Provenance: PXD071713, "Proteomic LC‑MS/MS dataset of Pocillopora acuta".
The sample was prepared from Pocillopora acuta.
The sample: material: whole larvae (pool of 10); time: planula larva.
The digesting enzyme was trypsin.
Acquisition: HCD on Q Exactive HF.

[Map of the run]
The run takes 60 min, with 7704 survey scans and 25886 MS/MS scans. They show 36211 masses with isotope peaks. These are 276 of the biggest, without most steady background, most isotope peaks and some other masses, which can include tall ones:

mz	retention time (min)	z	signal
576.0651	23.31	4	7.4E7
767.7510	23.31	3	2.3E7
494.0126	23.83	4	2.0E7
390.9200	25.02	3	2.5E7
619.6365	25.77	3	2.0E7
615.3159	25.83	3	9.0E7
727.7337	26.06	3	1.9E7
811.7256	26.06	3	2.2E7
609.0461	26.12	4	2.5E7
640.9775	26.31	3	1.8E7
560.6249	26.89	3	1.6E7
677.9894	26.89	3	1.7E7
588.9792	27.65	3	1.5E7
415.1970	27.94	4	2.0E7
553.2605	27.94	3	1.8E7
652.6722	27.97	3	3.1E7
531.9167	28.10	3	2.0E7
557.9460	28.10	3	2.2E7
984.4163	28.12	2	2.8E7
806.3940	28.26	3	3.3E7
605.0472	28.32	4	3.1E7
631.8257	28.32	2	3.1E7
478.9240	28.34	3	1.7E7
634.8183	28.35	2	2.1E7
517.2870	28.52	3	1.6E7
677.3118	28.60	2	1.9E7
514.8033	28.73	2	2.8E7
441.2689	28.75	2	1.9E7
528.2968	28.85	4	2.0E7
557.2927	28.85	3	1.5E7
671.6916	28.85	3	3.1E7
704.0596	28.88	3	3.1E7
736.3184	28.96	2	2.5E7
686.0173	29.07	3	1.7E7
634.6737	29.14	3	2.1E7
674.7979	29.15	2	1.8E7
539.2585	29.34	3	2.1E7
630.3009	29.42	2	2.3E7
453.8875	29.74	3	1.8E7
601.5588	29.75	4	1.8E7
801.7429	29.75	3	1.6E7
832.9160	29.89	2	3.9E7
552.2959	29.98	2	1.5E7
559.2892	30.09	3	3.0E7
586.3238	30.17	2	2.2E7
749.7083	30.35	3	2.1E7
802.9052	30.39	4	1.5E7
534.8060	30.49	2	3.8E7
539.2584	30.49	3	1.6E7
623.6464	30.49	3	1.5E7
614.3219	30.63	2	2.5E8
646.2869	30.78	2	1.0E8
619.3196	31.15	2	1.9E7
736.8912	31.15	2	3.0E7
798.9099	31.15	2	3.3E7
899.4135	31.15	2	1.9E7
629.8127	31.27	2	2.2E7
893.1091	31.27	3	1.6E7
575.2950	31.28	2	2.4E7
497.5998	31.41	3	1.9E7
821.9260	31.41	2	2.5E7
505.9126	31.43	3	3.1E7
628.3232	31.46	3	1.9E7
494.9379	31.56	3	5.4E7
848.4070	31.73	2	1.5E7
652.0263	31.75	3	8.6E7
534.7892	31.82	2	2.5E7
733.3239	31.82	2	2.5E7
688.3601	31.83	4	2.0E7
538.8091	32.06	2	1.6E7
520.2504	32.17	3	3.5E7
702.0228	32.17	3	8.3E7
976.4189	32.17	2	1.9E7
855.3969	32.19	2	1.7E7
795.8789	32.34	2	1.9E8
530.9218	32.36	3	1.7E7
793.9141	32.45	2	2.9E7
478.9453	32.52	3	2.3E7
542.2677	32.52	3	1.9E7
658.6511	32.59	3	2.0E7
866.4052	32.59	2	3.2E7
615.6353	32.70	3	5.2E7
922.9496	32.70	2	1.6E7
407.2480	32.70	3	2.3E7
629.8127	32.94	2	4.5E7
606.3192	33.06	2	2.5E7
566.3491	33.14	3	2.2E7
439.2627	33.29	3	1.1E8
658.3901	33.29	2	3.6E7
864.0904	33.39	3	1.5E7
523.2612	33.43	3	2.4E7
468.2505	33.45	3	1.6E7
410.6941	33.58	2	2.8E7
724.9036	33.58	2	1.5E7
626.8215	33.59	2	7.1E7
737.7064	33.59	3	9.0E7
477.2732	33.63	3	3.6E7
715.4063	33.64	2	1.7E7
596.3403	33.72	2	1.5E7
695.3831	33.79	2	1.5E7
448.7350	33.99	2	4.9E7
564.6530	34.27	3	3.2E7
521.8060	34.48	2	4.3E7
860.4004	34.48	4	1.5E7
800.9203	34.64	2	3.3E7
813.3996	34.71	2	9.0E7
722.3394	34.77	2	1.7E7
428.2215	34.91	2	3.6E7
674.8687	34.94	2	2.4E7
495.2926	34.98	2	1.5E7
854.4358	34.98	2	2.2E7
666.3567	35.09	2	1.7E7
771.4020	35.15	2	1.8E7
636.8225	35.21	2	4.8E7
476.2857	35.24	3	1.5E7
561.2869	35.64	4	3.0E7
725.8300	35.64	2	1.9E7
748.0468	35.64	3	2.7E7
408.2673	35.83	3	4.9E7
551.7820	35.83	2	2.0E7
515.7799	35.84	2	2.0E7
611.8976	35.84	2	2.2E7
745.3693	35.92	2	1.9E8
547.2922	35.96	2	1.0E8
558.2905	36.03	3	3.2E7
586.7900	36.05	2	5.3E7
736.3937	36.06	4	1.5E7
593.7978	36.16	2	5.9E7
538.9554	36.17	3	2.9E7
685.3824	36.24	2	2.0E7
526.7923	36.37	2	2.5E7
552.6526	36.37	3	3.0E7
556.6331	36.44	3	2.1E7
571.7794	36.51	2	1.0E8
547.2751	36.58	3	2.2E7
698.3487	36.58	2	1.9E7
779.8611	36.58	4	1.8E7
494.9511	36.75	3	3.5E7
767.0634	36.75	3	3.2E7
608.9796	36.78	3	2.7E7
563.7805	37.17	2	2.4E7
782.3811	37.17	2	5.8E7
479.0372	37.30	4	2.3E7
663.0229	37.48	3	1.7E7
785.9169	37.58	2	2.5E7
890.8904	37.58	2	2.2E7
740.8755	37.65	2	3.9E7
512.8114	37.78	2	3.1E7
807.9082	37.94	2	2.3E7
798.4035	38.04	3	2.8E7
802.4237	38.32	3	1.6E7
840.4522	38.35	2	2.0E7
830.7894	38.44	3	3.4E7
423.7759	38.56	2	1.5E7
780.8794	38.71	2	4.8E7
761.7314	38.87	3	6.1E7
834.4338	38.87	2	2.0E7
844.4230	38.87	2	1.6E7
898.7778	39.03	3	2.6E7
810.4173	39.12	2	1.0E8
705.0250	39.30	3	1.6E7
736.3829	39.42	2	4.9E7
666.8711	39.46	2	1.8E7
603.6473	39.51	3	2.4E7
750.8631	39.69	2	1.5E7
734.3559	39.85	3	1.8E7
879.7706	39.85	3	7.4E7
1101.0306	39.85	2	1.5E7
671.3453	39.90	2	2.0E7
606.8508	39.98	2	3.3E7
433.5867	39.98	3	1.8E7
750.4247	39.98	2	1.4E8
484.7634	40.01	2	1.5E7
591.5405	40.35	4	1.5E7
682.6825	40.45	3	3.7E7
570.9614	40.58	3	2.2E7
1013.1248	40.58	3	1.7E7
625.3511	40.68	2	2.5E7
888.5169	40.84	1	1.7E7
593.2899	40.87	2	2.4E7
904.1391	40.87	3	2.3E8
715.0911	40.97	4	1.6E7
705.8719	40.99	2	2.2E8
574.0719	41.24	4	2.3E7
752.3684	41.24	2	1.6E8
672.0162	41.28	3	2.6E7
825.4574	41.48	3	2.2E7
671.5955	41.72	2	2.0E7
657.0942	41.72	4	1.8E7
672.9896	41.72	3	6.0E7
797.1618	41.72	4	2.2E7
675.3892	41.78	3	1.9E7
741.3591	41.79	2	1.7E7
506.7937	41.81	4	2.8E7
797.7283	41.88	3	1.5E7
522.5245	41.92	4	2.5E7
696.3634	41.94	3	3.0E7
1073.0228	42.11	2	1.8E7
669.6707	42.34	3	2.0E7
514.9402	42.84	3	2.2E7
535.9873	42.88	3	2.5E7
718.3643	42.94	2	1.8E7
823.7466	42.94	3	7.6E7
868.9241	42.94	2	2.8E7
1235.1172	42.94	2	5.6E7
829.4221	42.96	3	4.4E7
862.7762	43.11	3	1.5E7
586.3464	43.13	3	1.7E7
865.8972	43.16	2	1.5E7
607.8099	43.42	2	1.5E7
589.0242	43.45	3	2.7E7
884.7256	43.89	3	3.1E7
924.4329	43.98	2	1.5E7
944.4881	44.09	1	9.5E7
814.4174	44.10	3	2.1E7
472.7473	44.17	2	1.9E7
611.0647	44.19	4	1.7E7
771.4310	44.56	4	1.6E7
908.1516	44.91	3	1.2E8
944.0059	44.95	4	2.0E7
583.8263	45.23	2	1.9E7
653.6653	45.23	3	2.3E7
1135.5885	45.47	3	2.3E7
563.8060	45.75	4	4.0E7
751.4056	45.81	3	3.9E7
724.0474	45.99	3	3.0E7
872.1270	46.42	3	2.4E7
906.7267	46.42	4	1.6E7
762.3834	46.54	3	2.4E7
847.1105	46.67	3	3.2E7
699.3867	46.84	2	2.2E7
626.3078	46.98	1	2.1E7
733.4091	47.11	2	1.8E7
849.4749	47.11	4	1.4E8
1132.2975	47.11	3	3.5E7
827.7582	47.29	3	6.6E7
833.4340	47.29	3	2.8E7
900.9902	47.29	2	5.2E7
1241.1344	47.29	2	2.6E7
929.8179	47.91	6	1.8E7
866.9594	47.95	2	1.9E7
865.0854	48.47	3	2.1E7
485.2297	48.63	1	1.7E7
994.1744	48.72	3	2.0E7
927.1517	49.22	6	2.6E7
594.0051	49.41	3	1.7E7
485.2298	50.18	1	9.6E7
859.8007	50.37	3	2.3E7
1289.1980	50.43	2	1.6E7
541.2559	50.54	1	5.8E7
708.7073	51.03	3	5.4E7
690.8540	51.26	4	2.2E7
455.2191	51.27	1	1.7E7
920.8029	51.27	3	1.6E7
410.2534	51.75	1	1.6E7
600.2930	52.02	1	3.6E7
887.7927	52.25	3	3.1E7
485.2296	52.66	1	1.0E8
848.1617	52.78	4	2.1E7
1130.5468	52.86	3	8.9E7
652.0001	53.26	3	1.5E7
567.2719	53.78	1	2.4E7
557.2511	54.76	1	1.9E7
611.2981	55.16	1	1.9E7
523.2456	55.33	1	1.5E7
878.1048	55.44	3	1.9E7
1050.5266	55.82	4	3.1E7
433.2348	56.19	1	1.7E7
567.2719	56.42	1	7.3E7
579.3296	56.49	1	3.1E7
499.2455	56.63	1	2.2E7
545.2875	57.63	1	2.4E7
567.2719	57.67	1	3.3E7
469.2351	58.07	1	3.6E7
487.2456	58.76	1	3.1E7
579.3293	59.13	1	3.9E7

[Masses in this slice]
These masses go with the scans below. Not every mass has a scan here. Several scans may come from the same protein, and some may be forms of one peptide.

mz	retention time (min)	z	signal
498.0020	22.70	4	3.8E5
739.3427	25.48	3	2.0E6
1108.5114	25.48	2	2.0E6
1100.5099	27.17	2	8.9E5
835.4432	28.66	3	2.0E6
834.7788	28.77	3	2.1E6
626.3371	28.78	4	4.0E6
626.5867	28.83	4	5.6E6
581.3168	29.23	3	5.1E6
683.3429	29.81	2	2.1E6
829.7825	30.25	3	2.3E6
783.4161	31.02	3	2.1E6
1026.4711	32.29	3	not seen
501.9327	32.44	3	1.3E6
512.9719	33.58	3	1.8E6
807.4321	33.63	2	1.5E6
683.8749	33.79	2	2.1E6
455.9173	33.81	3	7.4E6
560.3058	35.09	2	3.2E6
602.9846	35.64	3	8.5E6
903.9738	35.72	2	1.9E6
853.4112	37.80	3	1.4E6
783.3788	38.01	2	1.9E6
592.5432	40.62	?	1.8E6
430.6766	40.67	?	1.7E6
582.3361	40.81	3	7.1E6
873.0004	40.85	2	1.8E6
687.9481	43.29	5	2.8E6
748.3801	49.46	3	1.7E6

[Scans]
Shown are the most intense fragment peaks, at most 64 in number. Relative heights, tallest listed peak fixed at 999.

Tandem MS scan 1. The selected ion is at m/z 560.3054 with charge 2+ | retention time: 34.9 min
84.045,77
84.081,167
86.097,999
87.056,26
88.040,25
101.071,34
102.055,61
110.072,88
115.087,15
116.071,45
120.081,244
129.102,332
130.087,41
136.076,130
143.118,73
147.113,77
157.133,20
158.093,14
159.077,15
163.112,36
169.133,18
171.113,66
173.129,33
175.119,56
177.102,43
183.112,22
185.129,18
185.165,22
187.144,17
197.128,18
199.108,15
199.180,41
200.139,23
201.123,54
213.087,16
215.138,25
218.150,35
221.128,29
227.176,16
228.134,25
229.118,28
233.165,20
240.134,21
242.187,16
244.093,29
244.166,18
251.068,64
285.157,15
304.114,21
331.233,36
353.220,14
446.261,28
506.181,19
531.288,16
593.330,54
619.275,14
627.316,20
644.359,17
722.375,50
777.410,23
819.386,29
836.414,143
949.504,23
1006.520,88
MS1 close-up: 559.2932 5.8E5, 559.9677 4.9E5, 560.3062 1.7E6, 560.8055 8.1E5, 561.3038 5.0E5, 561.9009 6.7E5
Ions assigned: 147.113 is y1 +K | 218.150 is y2 +A | 331.233 is y3 +L | 446.261 is y4 +D | 593.330 is y5 +F | 722.375 is y6 +E | 836.414 is y7 +N | 949.504 is y8 +I | 1006.520 is y9 +G | 171.113 is b2 +LG | 129.102 is y1-H2O | 130.087 is y1-NH3 | 200.139 is y2-H2O | 201.123 is y2-NH3 | 819.386 is y7-NH3 | 143.118 is a2 | 157.133 is LA-CO internal | 185.129 is LA internal | 228.134 is IN internal | 229.118 is DL internal | 244.093 is NE internal | 285.157 is GIN internal | 84.045 is Imm-E-H2O | 84.081 is Imm-K-NH3 | 86.097 is Imm-L/I | 87.056 is Imm-N | 88.040 is Imm-D | 102.055 is Imm-E | 120.081 is Imm-F
Peptide candidates: {"LGINEFDLAK": "near certain"}

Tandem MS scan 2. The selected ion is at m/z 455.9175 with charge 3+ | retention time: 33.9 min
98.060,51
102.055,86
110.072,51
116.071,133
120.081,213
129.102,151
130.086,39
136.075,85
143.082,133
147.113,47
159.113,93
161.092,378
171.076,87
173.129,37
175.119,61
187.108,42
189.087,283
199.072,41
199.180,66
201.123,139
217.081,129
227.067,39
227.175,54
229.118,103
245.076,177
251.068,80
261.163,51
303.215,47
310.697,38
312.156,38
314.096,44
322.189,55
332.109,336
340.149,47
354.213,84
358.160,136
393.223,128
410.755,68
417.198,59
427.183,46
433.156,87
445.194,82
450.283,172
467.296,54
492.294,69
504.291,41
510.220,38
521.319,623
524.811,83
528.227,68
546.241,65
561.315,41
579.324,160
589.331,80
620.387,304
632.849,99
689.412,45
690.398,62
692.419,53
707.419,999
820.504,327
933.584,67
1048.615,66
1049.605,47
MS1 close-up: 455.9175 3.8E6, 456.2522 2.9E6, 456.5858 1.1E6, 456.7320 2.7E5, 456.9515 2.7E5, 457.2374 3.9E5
Ions assigned: 147.113 is y1 +K | 303.215 is y2 +R | 450.283 is y3 +F | 521.319 is y4 +A | 261.163 is y4^2 | 620.387 is y5 +V | 310.697 is y5^2 | 707.419 is y6 +S | 354.213 is y6^2 | 820.504 is y7 +L | 410.755 is y7^2 | 933.584 is y8 +L | 467.296 is y8^2 | 1048.615 is y9 +D | 524.811 is y9^2 | 589.331 is y10^2 +E | 393.223 is y10^3 | 632.849 is y11^2 +S | 189.087 is b2 +TS | 433.156 is b4 +ED | 546.241 is b5 +L | 129.102 is y1-H2O | 130.086 is y1-NH3 | 504.291 is y4-NH3 | 689.412 is y6-H2O | 690.398 is y6-NH3 | 171.076 is b2-H2O | 528.227 is b5-H2O | 161.092 is a2 | 159.113 is SV-CO internal | 173.129 is LS-CO internal | 187.108 is SV internal | 199.072 is SE-H2O internal | 199.180 is LL-CO internal | 201.123 is LS internal | 217.081 is SE internal | 227.067 is ED-H2O internal | 227.175 is LL internal | 229.118 is DL internal | 245.076 is ED internal | 314.096 is SED-H2O internal | 332.109 is SED internal | 340.149 is EDL-H2O internal | 358.160 is EDL internal | 445.194 is SEDL internal | 102.055 is Imm-E | 120.081 is Imm-F
Peptide candidates: {"TSEDLLSVAFRK": "near certain"}

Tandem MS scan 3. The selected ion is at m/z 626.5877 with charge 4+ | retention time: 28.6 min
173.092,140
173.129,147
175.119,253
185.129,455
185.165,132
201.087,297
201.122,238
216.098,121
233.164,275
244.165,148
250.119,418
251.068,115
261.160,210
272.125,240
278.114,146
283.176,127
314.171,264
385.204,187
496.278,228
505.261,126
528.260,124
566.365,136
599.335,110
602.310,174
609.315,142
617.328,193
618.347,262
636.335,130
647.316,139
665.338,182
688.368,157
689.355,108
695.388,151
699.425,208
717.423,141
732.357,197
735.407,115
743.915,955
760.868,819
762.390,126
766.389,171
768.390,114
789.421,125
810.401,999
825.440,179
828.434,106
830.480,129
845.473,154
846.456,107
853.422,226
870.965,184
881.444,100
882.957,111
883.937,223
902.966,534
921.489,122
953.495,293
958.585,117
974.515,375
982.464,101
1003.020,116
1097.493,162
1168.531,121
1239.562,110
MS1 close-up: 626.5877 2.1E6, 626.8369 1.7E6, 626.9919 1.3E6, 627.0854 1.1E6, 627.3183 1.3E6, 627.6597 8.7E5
Ions assigned: 175.119 is y1 +R | 665.338 is y6 | 766.389 is y7 +T | 853.422 is y8 +S | 982.464 is y9 +E | 1097.493 is y10 +D | 1168.531 is y11 +A | 1239.562 is y12 +A | 902.966 is y18^2 | 602.310 is y18^3 | 953.495 is y19^2 +T | 1003.020 is y20^2 +V | 185.129 is b2 +IA | 314.171 is b3 +E | 385.204 is b4 +A | 789.421 is y8-CH4SO | 870.965 is y18-CH4SO^2 | 921.489 is y19-CH4SO^2 | 272.125 is AEA internal | 283.176 is PGK internal | 566.365 is PGKGIL internal
Peptide candidates: {"IAEAIVTPGKGILAADESTGTM(ox)GKR with an M+1 precursor": "near certain"}

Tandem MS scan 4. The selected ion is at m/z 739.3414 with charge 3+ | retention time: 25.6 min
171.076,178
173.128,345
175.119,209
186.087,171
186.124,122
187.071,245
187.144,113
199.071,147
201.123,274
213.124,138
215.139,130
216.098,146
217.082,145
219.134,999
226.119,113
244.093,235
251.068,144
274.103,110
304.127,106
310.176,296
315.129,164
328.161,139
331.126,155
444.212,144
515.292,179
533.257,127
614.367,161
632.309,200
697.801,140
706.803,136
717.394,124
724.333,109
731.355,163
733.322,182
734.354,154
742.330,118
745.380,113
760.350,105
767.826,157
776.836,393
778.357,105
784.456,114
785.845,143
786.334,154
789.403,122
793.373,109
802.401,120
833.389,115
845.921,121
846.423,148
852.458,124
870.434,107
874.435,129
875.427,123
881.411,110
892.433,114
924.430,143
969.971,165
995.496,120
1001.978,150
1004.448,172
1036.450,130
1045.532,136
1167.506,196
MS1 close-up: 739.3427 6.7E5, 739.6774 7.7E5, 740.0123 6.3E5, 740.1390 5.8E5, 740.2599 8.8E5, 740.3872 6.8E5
Ions assigned: 219.134 is y2 +SL | 533.257 is y6 | 328.161 is b4 | 1004.448 is b11 | 1167.506 is b12 +Y | 706.803 is b15^2 +TGS | 742.330 is b16^2 +A | 785.845 is b17^2 +S | 201.123 is y2-H2O | 444.212 is y5-H2O | 697.801 is b15-H2O^2 | 733.322 is b16-H2O^2 | 776.836 is b17-H2O^2 | 833.389 is b18-H2O^2 | 186.124 is a3 | 186.087 is AGG internal | 216.098 is GSA internal | 244.093 is GGE internal | 274.103 is GES internal | 315.129 is AGGE internal | 331.126 is GGES internal
Peptide candidates: {"AAANGM(ox)ASKGEYTGSASIAGGESL": "very likely"}

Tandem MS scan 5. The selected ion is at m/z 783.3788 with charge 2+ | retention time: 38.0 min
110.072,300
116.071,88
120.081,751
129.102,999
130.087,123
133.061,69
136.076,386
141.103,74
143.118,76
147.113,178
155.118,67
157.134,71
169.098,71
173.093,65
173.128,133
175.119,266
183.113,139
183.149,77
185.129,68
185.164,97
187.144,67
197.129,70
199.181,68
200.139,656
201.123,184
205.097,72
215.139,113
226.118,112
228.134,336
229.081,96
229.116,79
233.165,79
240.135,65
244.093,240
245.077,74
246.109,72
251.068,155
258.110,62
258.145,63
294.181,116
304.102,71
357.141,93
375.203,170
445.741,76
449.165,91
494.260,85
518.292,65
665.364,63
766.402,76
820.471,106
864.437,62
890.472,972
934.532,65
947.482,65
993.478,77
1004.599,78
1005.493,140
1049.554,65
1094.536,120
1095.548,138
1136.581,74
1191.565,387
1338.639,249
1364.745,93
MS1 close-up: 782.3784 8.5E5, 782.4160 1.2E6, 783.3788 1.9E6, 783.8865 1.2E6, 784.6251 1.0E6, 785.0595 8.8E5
Ions assigned: 175.119 is y1 +R | 518.292 is y4 +TIE | 665.364 is y5 +F | 890.472 is y7 +PQ | 445.741 is y7^2 | 1005.493 is y8 +D | 1191.565 is y10 +GE | 1338.639 is y11 +F | 228.134 is b2 +NL | 375.203 is b3 +F | 200.139 is a2 | 449.165 is FGED internal | 120.081 is Imm-F
Peptide candidates: {"NLFGEDPQFTIER": "very likely"}

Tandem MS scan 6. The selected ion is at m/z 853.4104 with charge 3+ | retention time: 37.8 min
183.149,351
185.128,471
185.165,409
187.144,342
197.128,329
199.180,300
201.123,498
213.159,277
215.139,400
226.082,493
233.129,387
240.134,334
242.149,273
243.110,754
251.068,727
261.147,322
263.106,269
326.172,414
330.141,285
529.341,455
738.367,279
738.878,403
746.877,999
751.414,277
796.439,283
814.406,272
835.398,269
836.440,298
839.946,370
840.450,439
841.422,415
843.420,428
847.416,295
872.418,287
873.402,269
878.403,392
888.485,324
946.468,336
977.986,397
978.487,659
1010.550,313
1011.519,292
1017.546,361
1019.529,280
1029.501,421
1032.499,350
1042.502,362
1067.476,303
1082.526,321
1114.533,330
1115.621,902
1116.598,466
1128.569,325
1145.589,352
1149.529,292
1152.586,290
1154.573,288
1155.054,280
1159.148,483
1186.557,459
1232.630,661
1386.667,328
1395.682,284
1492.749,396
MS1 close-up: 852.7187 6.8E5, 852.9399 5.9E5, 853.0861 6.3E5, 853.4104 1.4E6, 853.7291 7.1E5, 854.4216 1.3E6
Ions assigned: 751.414 is y6 | 1029.501 is y8 +YD | 1128.569 is y9 +V | 1386.667 is y11 +EE | 977.986 is y17^2 | 1042.502 is y18^2 +E | 1114.533 is y20^2 +GS | 1186.557 is y22^2 +GS | 185.128 is b2 +AI | 242.149 is b3 +G | 841.422 is y14-NH3^2 | 1082.526 is y20-CH4SO^2 | 1149.529 is y21-NH3^2 | 978.487 is y17^2 M+1
Peptide candidates: {"AIGSGSEGAQQALEEVYDKSM(ox)TLR with an M+2 precursor": "very likely"}

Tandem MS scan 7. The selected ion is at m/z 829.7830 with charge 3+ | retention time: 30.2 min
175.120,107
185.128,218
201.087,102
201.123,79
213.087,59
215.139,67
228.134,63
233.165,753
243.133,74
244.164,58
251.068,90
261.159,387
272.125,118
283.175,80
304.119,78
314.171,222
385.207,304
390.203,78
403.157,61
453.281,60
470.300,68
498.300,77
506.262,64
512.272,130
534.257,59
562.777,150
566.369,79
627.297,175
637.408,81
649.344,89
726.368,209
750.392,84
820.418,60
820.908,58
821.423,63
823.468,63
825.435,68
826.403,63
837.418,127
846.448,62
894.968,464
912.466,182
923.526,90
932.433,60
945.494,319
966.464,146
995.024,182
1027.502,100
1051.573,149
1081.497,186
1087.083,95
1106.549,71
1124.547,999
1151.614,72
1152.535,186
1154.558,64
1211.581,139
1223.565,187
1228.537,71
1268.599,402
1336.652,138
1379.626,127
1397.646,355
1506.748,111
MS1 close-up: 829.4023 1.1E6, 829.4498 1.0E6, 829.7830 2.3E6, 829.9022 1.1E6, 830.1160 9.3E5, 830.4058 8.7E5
Ions assigned: 175.120 is y1 +R | 649.344 is y6 | 750.392 is y7 +T | 837.418 is y8 +S | 966.464 is y9 +E | 1081.497 is y10 +D | 1152.535 is y11 +A | 1223.565 is y12 +A | 1336.652 is y13 +L | 1506.748 is y15 +GI | 846.448 is y17^2 +GK | 894.968 is y18^2 +P | 945.494 is y19^2 +T | 995.024 is y20^2 +V | 1051.573 is y21^2 +I | 1087.083 is y22^2 +A | 1151.614 is y23^2 +E | 185.128 is b2 +IA | 314.171 is b3 +E | 385.207 is b4 +A | 498.300 is b5 +I | 470.300 is a5 | 272.125 is AEA internal | 283.175 is PGK internal | 453.281 is PGKGI internal | 566.369 is PGKGIL internal
Peptide candidates: {"IAEAIVTPGKGILAADESTGTMGKR with an M+1 precursor": "near certain"}

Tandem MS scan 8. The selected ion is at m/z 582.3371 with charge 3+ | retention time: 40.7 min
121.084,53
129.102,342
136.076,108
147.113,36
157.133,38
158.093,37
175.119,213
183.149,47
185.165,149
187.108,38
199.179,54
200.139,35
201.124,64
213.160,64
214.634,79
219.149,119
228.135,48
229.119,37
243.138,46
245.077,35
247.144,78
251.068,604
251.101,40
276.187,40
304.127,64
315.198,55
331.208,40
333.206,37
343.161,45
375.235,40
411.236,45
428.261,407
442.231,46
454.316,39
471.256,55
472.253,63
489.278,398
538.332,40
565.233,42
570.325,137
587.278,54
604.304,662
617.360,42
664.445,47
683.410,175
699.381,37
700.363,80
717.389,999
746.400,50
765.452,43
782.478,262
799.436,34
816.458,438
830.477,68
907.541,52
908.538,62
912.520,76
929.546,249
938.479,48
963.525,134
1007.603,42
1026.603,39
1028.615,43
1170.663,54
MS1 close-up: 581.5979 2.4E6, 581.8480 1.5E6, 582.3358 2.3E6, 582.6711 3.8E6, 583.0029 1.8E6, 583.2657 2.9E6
Ions assigned: 175.119 is y1 +R | 375.235 is y3 +SL | 489.278 is y4 +N | 604.304 is y5 +D | 717.389 is y6 +L | 816.458 is y7 +V | 963.525 is y8 +F | 213.160 is b2 +VL | 683.410 is b6 | 782.478 is b7 +V | 929.546 is b8 +F | 1028.615 is b9 +V | 158.093 is y1-NH3 | 472.253 is y4-NH3 | 587.278 is y5-NH3 | 699.381 is y6-H2O | 700.363 is y6-NH3 | 799.436 is y7-NH3 | 219.149 is b4-H2O^2 | 333.206 is b6-H2O^2 | 765.452 is b7-NH3 | 912.520 is b8-NH3 | 185.165 is a2 | 200.139 is NL-CO internal | 201.124 is SL internal | 228.135 is NL internal | 229.119 is LD internal | 247.144 is VF internal | 343.161 is NLD internal | 442.231 is NLDV internal | 471.256 is KNLD internal
Peptide candidates: {"VLKNLDVFVLDNSLR": "near certain"}
Probable second peptide in the scan: ALRLPLQDVYKIGGIGTVPVGR, charge 4, m/z 581.35; its peaks: 331.208 is y3 | 428.261 is y4 | 454.316 is b4 | 907.541 is b8

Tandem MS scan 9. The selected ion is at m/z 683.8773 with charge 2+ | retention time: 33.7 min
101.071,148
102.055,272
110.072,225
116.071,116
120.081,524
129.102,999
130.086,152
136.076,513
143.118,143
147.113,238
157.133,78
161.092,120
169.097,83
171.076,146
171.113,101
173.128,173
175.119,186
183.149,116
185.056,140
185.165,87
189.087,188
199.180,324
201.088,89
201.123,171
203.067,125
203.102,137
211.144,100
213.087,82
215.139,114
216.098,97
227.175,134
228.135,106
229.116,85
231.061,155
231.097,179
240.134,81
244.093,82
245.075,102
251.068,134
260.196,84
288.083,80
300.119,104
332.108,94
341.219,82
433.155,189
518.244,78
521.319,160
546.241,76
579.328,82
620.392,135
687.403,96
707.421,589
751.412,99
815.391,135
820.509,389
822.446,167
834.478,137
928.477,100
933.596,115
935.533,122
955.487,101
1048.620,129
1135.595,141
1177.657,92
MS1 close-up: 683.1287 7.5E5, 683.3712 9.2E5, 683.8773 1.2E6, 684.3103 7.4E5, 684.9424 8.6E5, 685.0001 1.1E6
Ions assigned: 147.113 is y1 +K | 521.319 is y4 +AFR | 620.392 is y5 +V | 707.421 is y6 +S | 820.509 is y7 +L | 933.596 is y8 +L | 1048.620 is y9 +D | 1177.657 is y10 +E | 189.087 is b2 +TS | 433.155 is b4 +ED | 546.241 is b5 +L | 129.102 is y1-H2O | 130.086 is y1-NH3 | 171.076 is b2-H2O | 300.119 is b3-H2O | 161.092 is a2 | 518.244 is a5 | 332.108 is SED internal | 102.055 is Imm-E | 120.081 is Imm-F
Peptide candidates: {"TSEDLLSVAFRK with an M+1 precursor": "near certain"}

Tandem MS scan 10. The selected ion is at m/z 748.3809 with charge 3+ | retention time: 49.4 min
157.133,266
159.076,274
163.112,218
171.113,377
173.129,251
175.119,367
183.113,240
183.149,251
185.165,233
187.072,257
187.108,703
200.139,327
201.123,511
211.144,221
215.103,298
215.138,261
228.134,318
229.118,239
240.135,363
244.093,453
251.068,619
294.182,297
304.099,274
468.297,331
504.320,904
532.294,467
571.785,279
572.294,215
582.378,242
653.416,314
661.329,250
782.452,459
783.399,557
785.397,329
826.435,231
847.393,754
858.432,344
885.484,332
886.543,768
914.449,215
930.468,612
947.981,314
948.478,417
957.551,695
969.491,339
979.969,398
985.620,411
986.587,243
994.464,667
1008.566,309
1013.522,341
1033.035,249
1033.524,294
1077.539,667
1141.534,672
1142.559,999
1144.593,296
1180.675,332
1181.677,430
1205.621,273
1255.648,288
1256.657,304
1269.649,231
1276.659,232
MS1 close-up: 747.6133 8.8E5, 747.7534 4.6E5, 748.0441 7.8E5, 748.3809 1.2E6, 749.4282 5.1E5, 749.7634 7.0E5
Ions assigned: 175.119 is y1 +R | 532.294 is y4 +PLM(ox) | 661.329 is y5 +E | 847.393 is y7 +GE | 994.464 is y8 +F | 1141.534 is y9 +F | 1269.649 is y10 +K | 858.432 is y14^2 | 979.969 is y16^2 +NE | 171.113 is b2 +LG | 783.399 is y7-CH4SO | 930.468 is y8-CH4SO | 1077.539 is y9-CH4SO | 914.449 is y15-NH3^2
Peptide candidates: {"LGINEFDLAKFFGEEPLM(ox)R with an M+1 precursor": "very likely", "LGINEFDLAKFFGEEP(ox)LMR with an M+1 precursor": "long shot"}

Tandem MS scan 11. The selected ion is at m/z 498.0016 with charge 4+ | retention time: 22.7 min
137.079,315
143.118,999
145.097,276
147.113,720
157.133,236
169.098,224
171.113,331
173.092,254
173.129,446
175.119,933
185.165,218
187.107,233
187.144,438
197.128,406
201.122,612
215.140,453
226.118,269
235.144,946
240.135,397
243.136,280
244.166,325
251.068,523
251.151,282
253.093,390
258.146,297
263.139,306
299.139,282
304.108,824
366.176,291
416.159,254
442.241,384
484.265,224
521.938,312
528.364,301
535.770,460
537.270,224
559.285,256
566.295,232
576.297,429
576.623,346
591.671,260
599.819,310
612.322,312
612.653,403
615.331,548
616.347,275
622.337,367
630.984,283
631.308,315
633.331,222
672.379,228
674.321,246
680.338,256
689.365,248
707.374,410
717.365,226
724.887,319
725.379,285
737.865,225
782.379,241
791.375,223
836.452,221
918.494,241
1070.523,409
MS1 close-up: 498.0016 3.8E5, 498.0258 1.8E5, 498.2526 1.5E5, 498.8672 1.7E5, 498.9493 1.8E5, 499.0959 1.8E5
Ions assigned: 147.113 is y1 +K | 537.270 is y4 +NFE | 674.321 is y5 +H | 1070.523 is y9 | 535.770 is y9^2 | 599.819 is y10^2 +K | 724.887 is y12^2 +HI | 521.938 is y13^3 +D | 576.297 is y14^3 +Y | 263.139 is b2 +VY | 791.375 is b6 | 258.146 is y2-H2O | 235.144 is a2 | 366.176 is DHI internal | 416.159 is YDH internal
Peptide candidates: {"VYYDHIKPGLEHNFEK": "near certain"}

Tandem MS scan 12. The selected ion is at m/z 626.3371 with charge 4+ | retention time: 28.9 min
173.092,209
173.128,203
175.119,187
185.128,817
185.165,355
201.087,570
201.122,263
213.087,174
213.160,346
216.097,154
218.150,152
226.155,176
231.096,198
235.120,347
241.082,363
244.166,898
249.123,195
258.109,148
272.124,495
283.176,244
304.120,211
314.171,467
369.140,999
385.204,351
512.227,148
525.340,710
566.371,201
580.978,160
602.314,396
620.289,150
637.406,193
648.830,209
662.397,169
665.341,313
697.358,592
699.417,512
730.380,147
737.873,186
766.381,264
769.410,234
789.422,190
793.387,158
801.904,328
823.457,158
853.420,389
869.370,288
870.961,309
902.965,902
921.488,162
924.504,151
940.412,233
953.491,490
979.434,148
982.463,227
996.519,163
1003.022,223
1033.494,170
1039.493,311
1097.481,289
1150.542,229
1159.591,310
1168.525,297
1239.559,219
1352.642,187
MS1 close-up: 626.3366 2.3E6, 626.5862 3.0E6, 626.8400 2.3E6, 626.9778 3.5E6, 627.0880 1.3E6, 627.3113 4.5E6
Ions assigned: 175.119 is y1 +R | 665.341 is y6 | 766.381 is y7 +T | 853.420 is y8 +S | 982.463 is y9 +E | 1097.481 is y10 +D | 1168.525 is y11 +A | 1239.559 is y12 +A | 620.289 is y12^2 | 1352.642 is y13 +L | 902.965 is y18^2 | 602.314 is y18^3 | 953.491 is y19^2 +T | 1003.022 is y20^2 +V | 730.380 is y22^3 +AI | 1159.591 is y23^2 +E | 185.128 is b2 +IA | 314.171 is b3 +E | 385.204 is b4 +A | 789.422 is y8-CH4SO | 1033.494 is y10-CH4SO | 870.961 is y18-CH4SO^2 | 921.488 is y19-CH4SO^2 | 258.109 is AAD internal | 272.124 is AEA internal | 283.176 is PGK internal
Peptide candidates: {"IAEAIVTPGKGILAADESTGTM(ox)GKR": "near certain"}

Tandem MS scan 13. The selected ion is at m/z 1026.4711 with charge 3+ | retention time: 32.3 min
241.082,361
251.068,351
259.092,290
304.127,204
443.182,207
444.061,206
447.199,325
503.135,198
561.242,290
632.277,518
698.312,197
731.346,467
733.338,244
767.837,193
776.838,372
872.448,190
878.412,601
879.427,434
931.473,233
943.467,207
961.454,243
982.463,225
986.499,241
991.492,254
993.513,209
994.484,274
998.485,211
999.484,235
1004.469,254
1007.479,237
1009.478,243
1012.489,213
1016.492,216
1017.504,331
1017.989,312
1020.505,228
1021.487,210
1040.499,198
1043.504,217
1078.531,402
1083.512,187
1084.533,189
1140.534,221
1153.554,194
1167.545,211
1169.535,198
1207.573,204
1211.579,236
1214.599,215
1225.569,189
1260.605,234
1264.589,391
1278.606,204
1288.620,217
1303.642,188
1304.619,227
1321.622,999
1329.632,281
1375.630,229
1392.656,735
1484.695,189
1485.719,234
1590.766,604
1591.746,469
Ions assigned: 447.199 is y3 +HQY | 561.242 is y4 +N | 632.277 is y5 +A | 731.346 is y6 +V | 878.412 is y7 +F | 991.492 is y8 +L | 1078.531 is y9 +S | 1207.573 is y10 +E | 1264.589 is y11 +G | 1321.622 is y12 +G | 1392.656 is y13 +A | 1375.630 is y13-NH3
Peptide candidates: {"AAAN(deam)GM(ox)ASKGEYTGSASIAGGESLFVANHQY with an M+1 precursor": "very likely"}

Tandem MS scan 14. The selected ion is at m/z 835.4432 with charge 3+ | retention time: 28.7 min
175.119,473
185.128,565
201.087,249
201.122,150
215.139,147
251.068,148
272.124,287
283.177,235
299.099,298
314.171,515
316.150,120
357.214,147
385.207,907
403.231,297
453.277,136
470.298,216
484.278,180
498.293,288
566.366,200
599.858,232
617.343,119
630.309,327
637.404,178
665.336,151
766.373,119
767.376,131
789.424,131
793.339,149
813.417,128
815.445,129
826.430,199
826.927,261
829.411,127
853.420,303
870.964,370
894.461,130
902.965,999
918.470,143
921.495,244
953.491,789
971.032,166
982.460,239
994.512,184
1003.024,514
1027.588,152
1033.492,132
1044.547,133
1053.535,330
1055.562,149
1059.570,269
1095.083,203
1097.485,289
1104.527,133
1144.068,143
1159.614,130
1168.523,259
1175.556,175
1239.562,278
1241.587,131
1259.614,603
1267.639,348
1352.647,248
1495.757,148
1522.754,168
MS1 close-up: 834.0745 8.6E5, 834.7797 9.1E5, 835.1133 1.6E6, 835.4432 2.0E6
Ions assigned: 175.119 is y1 +R | 665.336 is y6 | 853.420 is y8 +ST | 982.460 is y9 +E | 1097.485 is y10 +D | 1168.523 is y11 +A | 1239.562 is y12 +A | 1352.647 is y13 +L | 1522.754 is y15 +GI | 902.965 is y18^2 +PGK | 953.491 is y19^2 +T | 1003.024 is y20^2 +V | 1059.570 is y21^2 +I | 1095.083 is y22^2 +A | 1159.614 is y23^2 +E | 185.128 is b2 +IA | 314.171 is b3 +E | 385.207 is b4 +A | 498.293 is b5 +I | 789.424 is y8-CH4SO | 1033.492 is y10-CH4SO | 1104.527 is y11-CH4SO | 870.964 is y18-CH4SO^2 | 921.495 is y19-CH4SO^2 | 994.512 is y20-NH3^2 | 357.214 is a4 | 470.298 is a5 | 201.087 is AE internal | 201.122 is VT internal | 272.124 is AEA internal | 283.177 is PGK internal | 566.366 is PGKGIL internal
Peptide candidates: {"IAEAIVTPGKGILAADESTGTM(ox)GKR with an M+2 precursor": "near certain"}

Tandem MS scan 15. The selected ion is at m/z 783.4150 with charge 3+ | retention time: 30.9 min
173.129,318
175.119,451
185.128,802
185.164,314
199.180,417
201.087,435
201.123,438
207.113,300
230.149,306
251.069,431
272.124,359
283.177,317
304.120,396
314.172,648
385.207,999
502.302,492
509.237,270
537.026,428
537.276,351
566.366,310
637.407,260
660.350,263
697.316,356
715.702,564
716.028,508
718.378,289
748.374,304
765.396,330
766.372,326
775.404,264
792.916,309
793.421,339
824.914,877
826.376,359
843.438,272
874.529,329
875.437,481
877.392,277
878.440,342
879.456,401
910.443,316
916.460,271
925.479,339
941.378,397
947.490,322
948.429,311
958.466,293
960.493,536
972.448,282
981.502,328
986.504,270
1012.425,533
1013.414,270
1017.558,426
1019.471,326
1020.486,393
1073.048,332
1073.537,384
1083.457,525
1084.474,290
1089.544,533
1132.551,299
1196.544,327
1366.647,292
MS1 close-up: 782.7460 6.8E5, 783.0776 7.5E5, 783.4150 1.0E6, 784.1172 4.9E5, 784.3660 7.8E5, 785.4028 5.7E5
Ions assigned: 509.237 is y5 | 697.316 is y7 +ST | 941.378 is y9 +DE | 1012.425 is y10 +A | 1083.457 is y11 +A | 1196.544 is y12 +L | 1366.647 is y14 +GI | 824.914 is y17^2 +PGK | 875.437 is y18^2 +T | 981.502 is y20^2 +IV | 185.128 is b2 +IA | 314.172 is b3 +E | 385.207 is b4 +A | 877.392 is y9-CH4SO | 948.429 is y10-CH4SO | 1132.551 is y12-CH4SO | 792.916 is y17-CH4SO^2 | 843.438 is y18-CH4SO^2 | 916.460 is y19-NH3^2 | 1073.048 is y22-NH3^2 | 272.124 is AEA internal | 283.177 is PGK internal | 566.366 is PGKGIL internal | 793.421 is y17-CH4SO^2 M+1
Peptide candidates: {"IAEAIVTPGKGILAADESTGTM(ox)GK with an M+2 precursor": "near certain"}

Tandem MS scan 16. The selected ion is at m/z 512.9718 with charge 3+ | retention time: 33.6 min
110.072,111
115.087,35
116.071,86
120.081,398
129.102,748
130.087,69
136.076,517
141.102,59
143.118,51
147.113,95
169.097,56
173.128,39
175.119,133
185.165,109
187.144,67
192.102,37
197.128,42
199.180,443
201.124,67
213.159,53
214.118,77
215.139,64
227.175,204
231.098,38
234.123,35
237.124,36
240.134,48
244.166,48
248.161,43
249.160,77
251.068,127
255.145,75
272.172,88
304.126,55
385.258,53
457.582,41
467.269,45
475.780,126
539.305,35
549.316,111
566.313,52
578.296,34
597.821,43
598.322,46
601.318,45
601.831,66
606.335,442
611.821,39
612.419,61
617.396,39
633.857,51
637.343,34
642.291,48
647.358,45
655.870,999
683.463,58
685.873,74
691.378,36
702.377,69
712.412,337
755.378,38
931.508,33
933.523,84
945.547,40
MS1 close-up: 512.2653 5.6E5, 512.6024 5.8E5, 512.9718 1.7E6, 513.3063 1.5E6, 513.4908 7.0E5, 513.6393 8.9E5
Ions assigned: 175.119 is y1 +R | 272.172 is y2 +P | 385.258 is y3 +L | 475.780 is y8^2 | 549.316 is y9^2 +F | 606.335 is y10^2 +N | 655.870 is y11^2 +V | 712.412 is y12^2 +L | 227.175 is b2 +LL | 255.145 is y2-NH3 | 933.523 is y8-NH3 | 467.269 is y8-NH3^2 | 597.821 is y10-NH3^2 | 647.358 is y11-NH3^2 | 199.180 is a2 | 185.165 is LV-CO internal | 213.159 is LV internal | 214.118 is VN internal | 120.081 is Imm-F | 598.322 is y10-NH3^2 M+1
Peptide candidates: {"LLVNFPNRTPLPR": "near certain"}

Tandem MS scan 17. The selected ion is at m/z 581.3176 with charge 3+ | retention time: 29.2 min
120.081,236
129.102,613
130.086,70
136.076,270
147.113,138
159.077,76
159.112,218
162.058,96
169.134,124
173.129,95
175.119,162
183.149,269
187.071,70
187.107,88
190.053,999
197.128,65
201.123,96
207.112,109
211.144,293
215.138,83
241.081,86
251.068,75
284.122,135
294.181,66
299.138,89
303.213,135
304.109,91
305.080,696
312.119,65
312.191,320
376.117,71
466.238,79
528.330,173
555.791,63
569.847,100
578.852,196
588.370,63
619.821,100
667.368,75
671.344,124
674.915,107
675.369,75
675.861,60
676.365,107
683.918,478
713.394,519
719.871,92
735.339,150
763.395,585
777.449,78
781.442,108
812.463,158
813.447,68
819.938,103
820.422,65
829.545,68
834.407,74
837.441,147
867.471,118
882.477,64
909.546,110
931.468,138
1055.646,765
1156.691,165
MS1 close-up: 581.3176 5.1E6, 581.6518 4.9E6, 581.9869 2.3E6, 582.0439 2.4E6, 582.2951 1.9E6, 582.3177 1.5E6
Ions assigned: 147.113 is y1 +K | 588.370 is y5 | 829.545 is y7 +LK | 1055.646 is y9 +PE | 528.330 is y9^2 | 1156.691 is y10 +T | 578.852 is y10^2 | 683.918 is y12^2 +PL | 190.053 is b1 +(ac)-M(ox) | 305.080 is b2 +D | 376.117 is b3 +A | 129.102 is y1-H2O | 130.086 is y1-NH3 | 569.847 is y10-H2O^2 | 674.915 is y12-H2O^2 | 241.081 is b2-CH4SO | 312.119 is b3-CH4SO | 162.058 is a1 | 284.122 is DAP internal | 294.181 is PLT-H2O internal | 312.191 is PLT internal
Peptide candidates: {"(ac)-M(ox)DAPLTPELKAELKK": "near certain"}

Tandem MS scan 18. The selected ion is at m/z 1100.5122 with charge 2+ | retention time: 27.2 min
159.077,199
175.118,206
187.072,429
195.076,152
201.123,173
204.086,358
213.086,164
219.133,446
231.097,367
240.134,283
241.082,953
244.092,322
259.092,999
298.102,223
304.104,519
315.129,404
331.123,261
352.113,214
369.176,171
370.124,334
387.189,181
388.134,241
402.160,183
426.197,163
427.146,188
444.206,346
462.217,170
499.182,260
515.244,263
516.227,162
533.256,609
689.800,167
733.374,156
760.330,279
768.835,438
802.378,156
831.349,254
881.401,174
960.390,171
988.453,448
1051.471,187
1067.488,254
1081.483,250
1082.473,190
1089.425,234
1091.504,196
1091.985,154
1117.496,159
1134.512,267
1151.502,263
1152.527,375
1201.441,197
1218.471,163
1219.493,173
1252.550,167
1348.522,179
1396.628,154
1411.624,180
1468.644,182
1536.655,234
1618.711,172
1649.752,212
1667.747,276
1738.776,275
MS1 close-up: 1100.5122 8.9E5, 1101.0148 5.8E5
Compared with scan 4, the neutral mass is about 15.99 Da lighter. The peaks in common include that scan's y2 and y6. Shifted by that mass: that scan's b11 to 988.453, b12 to 1151.502.
Ions assigned: 219.133 is y2 +SL | 462.217 is y5 +GGE | 533.256 is y6 +A | 733.374 is y8 +SI | 516.227 is b6 | 802.378 is b9 +ASK | 988.453 is b11 +GE | 1151.502 is b12 +Y | 1252.550 is b13 +T | 1396.628 is b15 +GS | 1667.747 is b18 +ASI | 1738.776 is b19 +A | 201.123 is y2-H2O | 387.189 is y4-H2O | 444.206 is y5-H2O | 515.244 is y6-H2O | 689.800 is b15-H2O^2 | 1536.655 is b17-H2O | 768.835 is b17-H2O^2 | 1649.752 is b18-H2O | 1091.504 is prec-H2O^2 | 1091.985 is prec-NH3^2 | 244.092 is GGE internal | 315.129 is AGGE internal | 331.123 is GGES internal
Peptide candidates: {"AAANGMASKGEYTGSASIAGGESL": "very likely"}

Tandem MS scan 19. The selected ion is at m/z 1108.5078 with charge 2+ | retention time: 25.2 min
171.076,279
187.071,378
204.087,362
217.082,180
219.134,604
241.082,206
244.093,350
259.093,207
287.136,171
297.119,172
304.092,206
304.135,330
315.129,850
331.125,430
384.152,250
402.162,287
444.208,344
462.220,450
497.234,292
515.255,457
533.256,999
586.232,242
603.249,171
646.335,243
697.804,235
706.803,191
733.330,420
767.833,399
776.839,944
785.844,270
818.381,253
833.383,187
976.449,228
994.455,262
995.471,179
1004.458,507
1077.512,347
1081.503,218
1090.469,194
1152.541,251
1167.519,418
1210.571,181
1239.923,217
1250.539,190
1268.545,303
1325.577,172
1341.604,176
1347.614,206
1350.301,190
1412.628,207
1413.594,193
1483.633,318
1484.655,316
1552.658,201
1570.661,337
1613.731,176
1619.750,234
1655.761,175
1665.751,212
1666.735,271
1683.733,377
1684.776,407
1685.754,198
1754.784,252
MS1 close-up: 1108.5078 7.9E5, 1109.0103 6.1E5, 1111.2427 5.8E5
Same neutral mass as scan 4, in a different charge state and at about the same time. Shared peaks include that scan's b11, b12, b15^2, b17^2, y2 and y6.
Ions assigned: 219.134 is y2 +SL | 462.220 is y5 +GGE | 533.256 is y6 +A | 646.335 is y7 +I | 1341.604 is y14 | 1613.731 is y17 +SKG | 1684.776 is y18 +A | 603.249 is b7 | 818.381 is b9 +SK | 1004.458 is b11 +GE | 1167.519 is b12 +Y | 1268.545 is b13 +T | 1325.577 is b14 +G | 1412.628 is b15 +S | 706.803 is b15^2 | 1483.633 is b16 +A | 1570.661 is b17 +S | 785.844 is b17^2 | 1683.733 is b18 +I | 1754.784 is b19 +A | 444.208 is y5-H2O | 515.255 is y6-H2O | 586.232 is b7-NH3 | 1250.539 is b13-H2O | 697.804 is b15-H2O^2 | 733.330 is b16-H2O^2 | 1552.658 is b17-H2O | 776.839 is b17-H2O^2 | 1619.750 is b18-CH4SO | 1665.751 is b18-H2O | 1666.735 is b18-NH3 | 833.383 is b18-H2O^2 | 976.449 is a11 | 1655.761 is a18 | 187.071 is GE internal | 217.082 is ES internal | 315.129 is AGGE internal
Peptide candidates: {"AAANGM(ox)ASKGEYTGSASIAGGESL": "near certain"}

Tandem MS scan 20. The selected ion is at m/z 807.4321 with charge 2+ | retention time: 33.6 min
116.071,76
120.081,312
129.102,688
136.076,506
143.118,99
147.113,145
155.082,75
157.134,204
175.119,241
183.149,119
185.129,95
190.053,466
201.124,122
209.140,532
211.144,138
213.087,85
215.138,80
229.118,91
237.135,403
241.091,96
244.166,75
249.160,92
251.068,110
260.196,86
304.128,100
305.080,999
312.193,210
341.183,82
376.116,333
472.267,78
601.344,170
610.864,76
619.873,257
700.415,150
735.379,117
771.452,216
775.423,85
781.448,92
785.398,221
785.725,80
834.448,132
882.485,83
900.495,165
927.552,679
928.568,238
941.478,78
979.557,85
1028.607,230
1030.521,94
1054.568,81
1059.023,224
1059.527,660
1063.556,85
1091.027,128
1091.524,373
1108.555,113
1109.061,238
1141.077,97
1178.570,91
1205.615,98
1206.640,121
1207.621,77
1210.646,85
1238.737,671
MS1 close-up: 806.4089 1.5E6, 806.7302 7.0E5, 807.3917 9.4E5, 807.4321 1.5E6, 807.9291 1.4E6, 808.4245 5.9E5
Against scan 17, this peptide measures about 128.08 Da lighter. Recurring here: scan 17's b1, b2, b3 and y1. Shifted by that mass, divided by the ion's charge: that scan's y9 to 927.552 (y8 here), y10 to 1028.607 (y9 here), y12^2 to 619.873 (y11^2 here).
Ions assigned: 147.113 is y1 +K | 260.196 is y2 +L | 927.552 is y8 | 1028.607 is y9 +T | 1238.737 is y11 +PL | 619.873 is y11^2 | 190.053 is b1 +(ac)-M(ox) | 305.080 is b2 +D | 376.116 is b3 +A | 129.102 is y1-H2O | 610.864 is y11-H2O^2 | 775.423 is prec-CH4SO^2 | 312.193 is PLT internal
Peptide candidates: {"(ac)-M(ox)DAPLTPELKAELK": "very likely"}

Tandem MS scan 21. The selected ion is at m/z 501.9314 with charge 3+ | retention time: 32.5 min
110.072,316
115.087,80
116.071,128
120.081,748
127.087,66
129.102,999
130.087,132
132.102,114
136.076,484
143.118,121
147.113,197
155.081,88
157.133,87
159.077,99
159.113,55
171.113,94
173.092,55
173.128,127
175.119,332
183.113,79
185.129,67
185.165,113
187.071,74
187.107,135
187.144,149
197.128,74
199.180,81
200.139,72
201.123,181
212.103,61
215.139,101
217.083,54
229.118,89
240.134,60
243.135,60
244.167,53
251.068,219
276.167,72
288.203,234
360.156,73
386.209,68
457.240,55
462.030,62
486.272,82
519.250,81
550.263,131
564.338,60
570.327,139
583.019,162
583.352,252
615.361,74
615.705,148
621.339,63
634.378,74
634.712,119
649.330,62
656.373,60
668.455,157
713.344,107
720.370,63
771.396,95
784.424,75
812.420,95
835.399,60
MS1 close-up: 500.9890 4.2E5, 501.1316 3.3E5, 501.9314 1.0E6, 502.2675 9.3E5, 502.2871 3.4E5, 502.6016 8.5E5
Ions assigned: 175.119 is y1 +R | 288.203 is y2 +I | 550.263 is y4 +M(ox)D | 649.330 is y5 +V | 720.370 is y6 +A | 835.399 is y7 +D | 200.139 is b2 +AK | 386.209 is b4 +AD | 457.240 is b5 +A | 570.327 is b6 +I | 784.424 is b8 +VD | 656.373 is y6-CH4SO | 771.396 is y7-CH4SO | 183.113 is b2-NH3 | 127.087 is b3-H2O^2
Peptide candidates: {"AKADAIVDAVM(ox)DIR": "near certain"}

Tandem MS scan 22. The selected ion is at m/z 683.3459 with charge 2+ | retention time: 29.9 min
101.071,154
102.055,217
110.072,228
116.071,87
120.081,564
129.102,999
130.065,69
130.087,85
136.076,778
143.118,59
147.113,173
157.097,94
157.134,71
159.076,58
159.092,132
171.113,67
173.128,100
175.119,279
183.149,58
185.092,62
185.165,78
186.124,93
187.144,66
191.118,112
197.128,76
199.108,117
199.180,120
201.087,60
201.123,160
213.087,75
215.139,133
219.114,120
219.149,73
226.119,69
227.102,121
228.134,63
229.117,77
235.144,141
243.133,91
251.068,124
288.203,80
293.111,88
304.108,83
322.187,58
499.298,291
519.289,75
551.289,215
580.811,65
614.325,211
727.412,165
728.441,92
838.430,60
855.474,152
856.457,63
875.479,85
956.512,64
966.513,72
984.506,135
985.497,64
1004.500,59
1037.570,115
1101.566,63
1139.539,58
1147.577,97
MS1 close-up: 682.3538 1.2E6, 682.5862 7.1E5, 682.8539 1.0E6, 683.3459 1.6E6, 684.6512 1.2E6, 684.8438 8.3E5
Ions assigned: 175.119 is y1 +R | 288.203 is y2 +I | 499.298 is y5 +GPG | 614.325 is y6 +D | 727.412 is y7 +I | 855.474 is y8 +Q | 984.506 is y9 +E | 1147.577 is y10 +Y | 219.114 is b2 +FA | 191.118 is a2 | 101.071 is Imm-Q | 102.055 is Imm-E | 120.081 is Imm-F | 136.076 is Imm-Y
Peptide candidates: {"FAYEQIDGPGIR": "near certain"}

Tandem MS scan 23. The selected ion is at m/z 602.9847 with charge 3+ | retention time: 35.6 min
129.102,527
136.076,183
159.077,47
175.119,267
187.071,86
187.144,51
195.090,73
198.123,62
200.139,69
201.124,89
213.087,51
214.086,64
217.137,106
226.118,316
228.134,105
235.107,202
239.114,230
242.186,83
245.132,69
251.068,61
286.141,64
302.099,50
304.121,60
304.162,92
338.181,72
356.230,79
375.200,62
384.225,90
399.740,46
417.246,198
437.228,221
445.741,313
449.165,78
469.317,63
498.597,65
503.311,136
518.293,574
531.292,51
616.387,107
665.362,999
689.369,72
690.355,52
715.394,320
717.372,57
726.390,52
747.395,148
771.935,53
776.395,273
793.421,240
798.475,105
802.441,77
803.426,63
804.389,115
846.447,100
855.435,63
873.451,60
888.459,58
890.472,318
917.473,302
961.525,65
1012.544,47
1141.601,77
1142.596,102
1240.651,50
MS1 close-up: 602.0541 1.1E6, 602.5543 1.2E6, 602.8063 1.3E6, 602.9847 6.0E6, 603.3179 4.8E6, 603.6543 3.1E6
Relative to scan 5, the neutral mass is about 241.19 Da heavier. The peaks in common include scan 5's y1, y4, y5, y7 and y7^2. Shifted by that mass: scan 5's b2 to 469.317 (b4 here), b3 to 616.387 (b5 here).
Ions assigned: 175.119 is y1 +R | 304.162 is y2 +E | 417.246 is y3 +I | 518.293 is y4 +T | 665.362 is y5 +F | 793.421 is y6 +Q | 890.472 is y7 +P | 445.741 is y7^2 | 242.186 is b2 +LK | 356.230 is b3 +N | 469.317 is b4 +L | 616.387 is b5 +F | 802.441 is b7 +GE | 917.473 is b8 +D | 776.395 is y6-NH3 | 873.451 is y7-NH3 | 437.228 is y7-NH3^2 | 159.077 is GE-CO internal | 187.071 is GE internal | 198.123 is PQ-CO internal | 200.139 is NL-CO internal | 213.087 is DP internal | 226.118 is PQ internal | 228.134 is NL internal | 302.099 is GED internal | 375.200 is NLF internal | 449.165 is FGED internal
Peptide candidates: {"LKNLFGEDPQFTIER": "near certain"}

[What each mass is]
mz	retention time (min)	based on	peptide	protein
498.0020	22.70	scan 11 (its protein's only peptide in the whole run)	VYYDHIKPGLEHNFEK	Metalloendopeptidase (A0A3M6V441) (rests on one peptide)
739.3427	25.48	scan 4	AAANGM(ox)ASKGEYTGSASIAGGESL	Fructose-bisphosphate aldolase (A0A3M6V532)
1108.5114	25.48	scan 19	AAANGM(ox)ASKGEYTGSASIAGGESL	Fructose-bisphosphate aldolase (A0A3M6V532)
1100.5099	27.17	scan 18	AAANGMASKGEYTGSASIAGGESL	Fructose-bisphosphate aldolase (A0A3M6V532)
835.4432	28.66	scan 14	IAEAIVTPGKGILAADESTGTM(ox)GKR with an M+2 precursor	Fructose-bisphosphate aldolase (A0A3M6V532)
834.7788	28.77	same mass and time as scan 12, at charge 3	IAEAIVTPGKGILAADESTGTM(ox)GKR	Fructose-bisphosphate aldolase (A0A3M6V532)
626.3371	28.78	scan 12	IAEAIVTPGKGILAADESTGTM(ox)GKR	Fructose-bisphosphate aldolase (A0A3M6V532)
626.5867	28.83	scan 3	IAEAIVTPGKGILAADESTGTM(ox)GKR with an M+1 precursor	Fructose-bisphosphate aldolase (A0A3M6V532)
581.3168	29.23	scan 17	(ac)-M(ox)DAPLTPELKAELKK	Fructose-bisphosphate aldolase (A0A3M6V532)
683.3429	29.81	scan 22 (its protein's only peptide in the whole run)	FAYEQIDGPGIR	Class II aldolase/adducin N-terminal domain-containing protein (A0A3M6UEG2) (rests on one peptide)
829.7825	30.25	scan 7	IAEAIVTPGKGILAADESTGTMGKR with an M+1 precursor	Fructose-bisphosphate aldolase (A0A3M6V532)
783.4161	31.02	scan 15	IAEAIVTPGKGILAADESTGTM(ox)GK with an M+2 precursor	Fructose-bisphosphate aldolase (A0A3M6V532)
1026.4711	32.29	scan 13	AAAN(deam)GM(ox)ASKGEYTGSASIAGGESLFVANHQY with an M+1 precursor	Fructose-bisphosphate aldolase (A0A3M6V532)
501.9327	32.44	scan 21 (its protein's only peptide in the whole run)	AKADAIVDAVM(ox)DIR	GST N-terminal domain-containing protein (A0A3M6TQF1) (rests on one peptide)
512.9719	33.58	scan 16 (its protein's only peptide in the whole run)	LLVNFPNRTPLPR	Uncharacterized protein (A0AAU9VZI6) (rests on one peptide)
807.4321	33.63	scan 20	(ac)-M(ox)DAPLTPELKAELK	Fructose-bisphosphate aldolase (A0A3M6V532)
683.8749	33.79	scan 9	TSEDLLSVAFRK with an M+1 precursor	EF-hand domain-containing protein (A0A3M6TE70)
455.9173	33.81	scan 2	TSEDLLSVAFRK	EF-hand domain-containing protein (A0A3M6TE70)
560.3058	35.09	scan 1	LGINEFDLAK	EF-hand domain-containing protein (A0A3M6TE70)
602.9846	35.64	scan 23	LKNLFGEDPQFTIER	EF-hand domain-containing protein (A0A3M6TE70)
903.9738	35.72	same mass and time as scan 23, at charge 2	LKNLFGEDPQFTIER	EF-hand domain-containing protein (A0A3M6TE70)
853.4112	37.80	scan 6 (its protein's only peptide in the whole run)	AIGSGSEGAQQALEEVYDKSM(ox)TLR with an M+2 precursor	Proteasome subunit alpha type (A0A3M6TVJ9) (rests on one peptide)
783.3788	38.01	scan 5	NLFGEDPQFTIER	EF-hand domain-containing protein (A0A3M6TE70)
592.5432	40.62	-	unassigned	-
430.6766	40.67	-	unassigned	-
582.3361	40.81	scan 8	VLKNLDVFVLDNSLR	EF-hand domain-containing protein (A0A3M6TE70)
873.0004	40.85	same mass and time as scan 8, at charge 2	VLKNLDVFVLDNSLR	EF-hand domain-containing protein (A0A3M6TE70)
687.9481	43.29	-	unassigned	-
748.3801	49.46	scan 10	LGINEFDLAKFFGEEPLM(ox)R with an M+1 precursor (site uncertain)	EF-hand domain-containing protein (A0A3M6TE70)

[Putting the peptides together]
- Scans 1, 2, 5, 8, 9, 10 and 23: 6 peptides of EF-hand domain-containing protein (pdam_00003990, A0A3M6TE70, Pocillopora damicornis). These scans cover residues 41-55, 367-385, 399-413 and 551-562 of its 583 residues.
- Scans 3, 4, 7, 12, 13, 14, 15, 17, 18, 19 and 20: 6 peptides of Fructose-bisphosphate aldolase (pdam_00014194, A0A3M6V532, Pocillopora damicornis). These scans cover residues 1-40 and 329-359 of its 359 residues.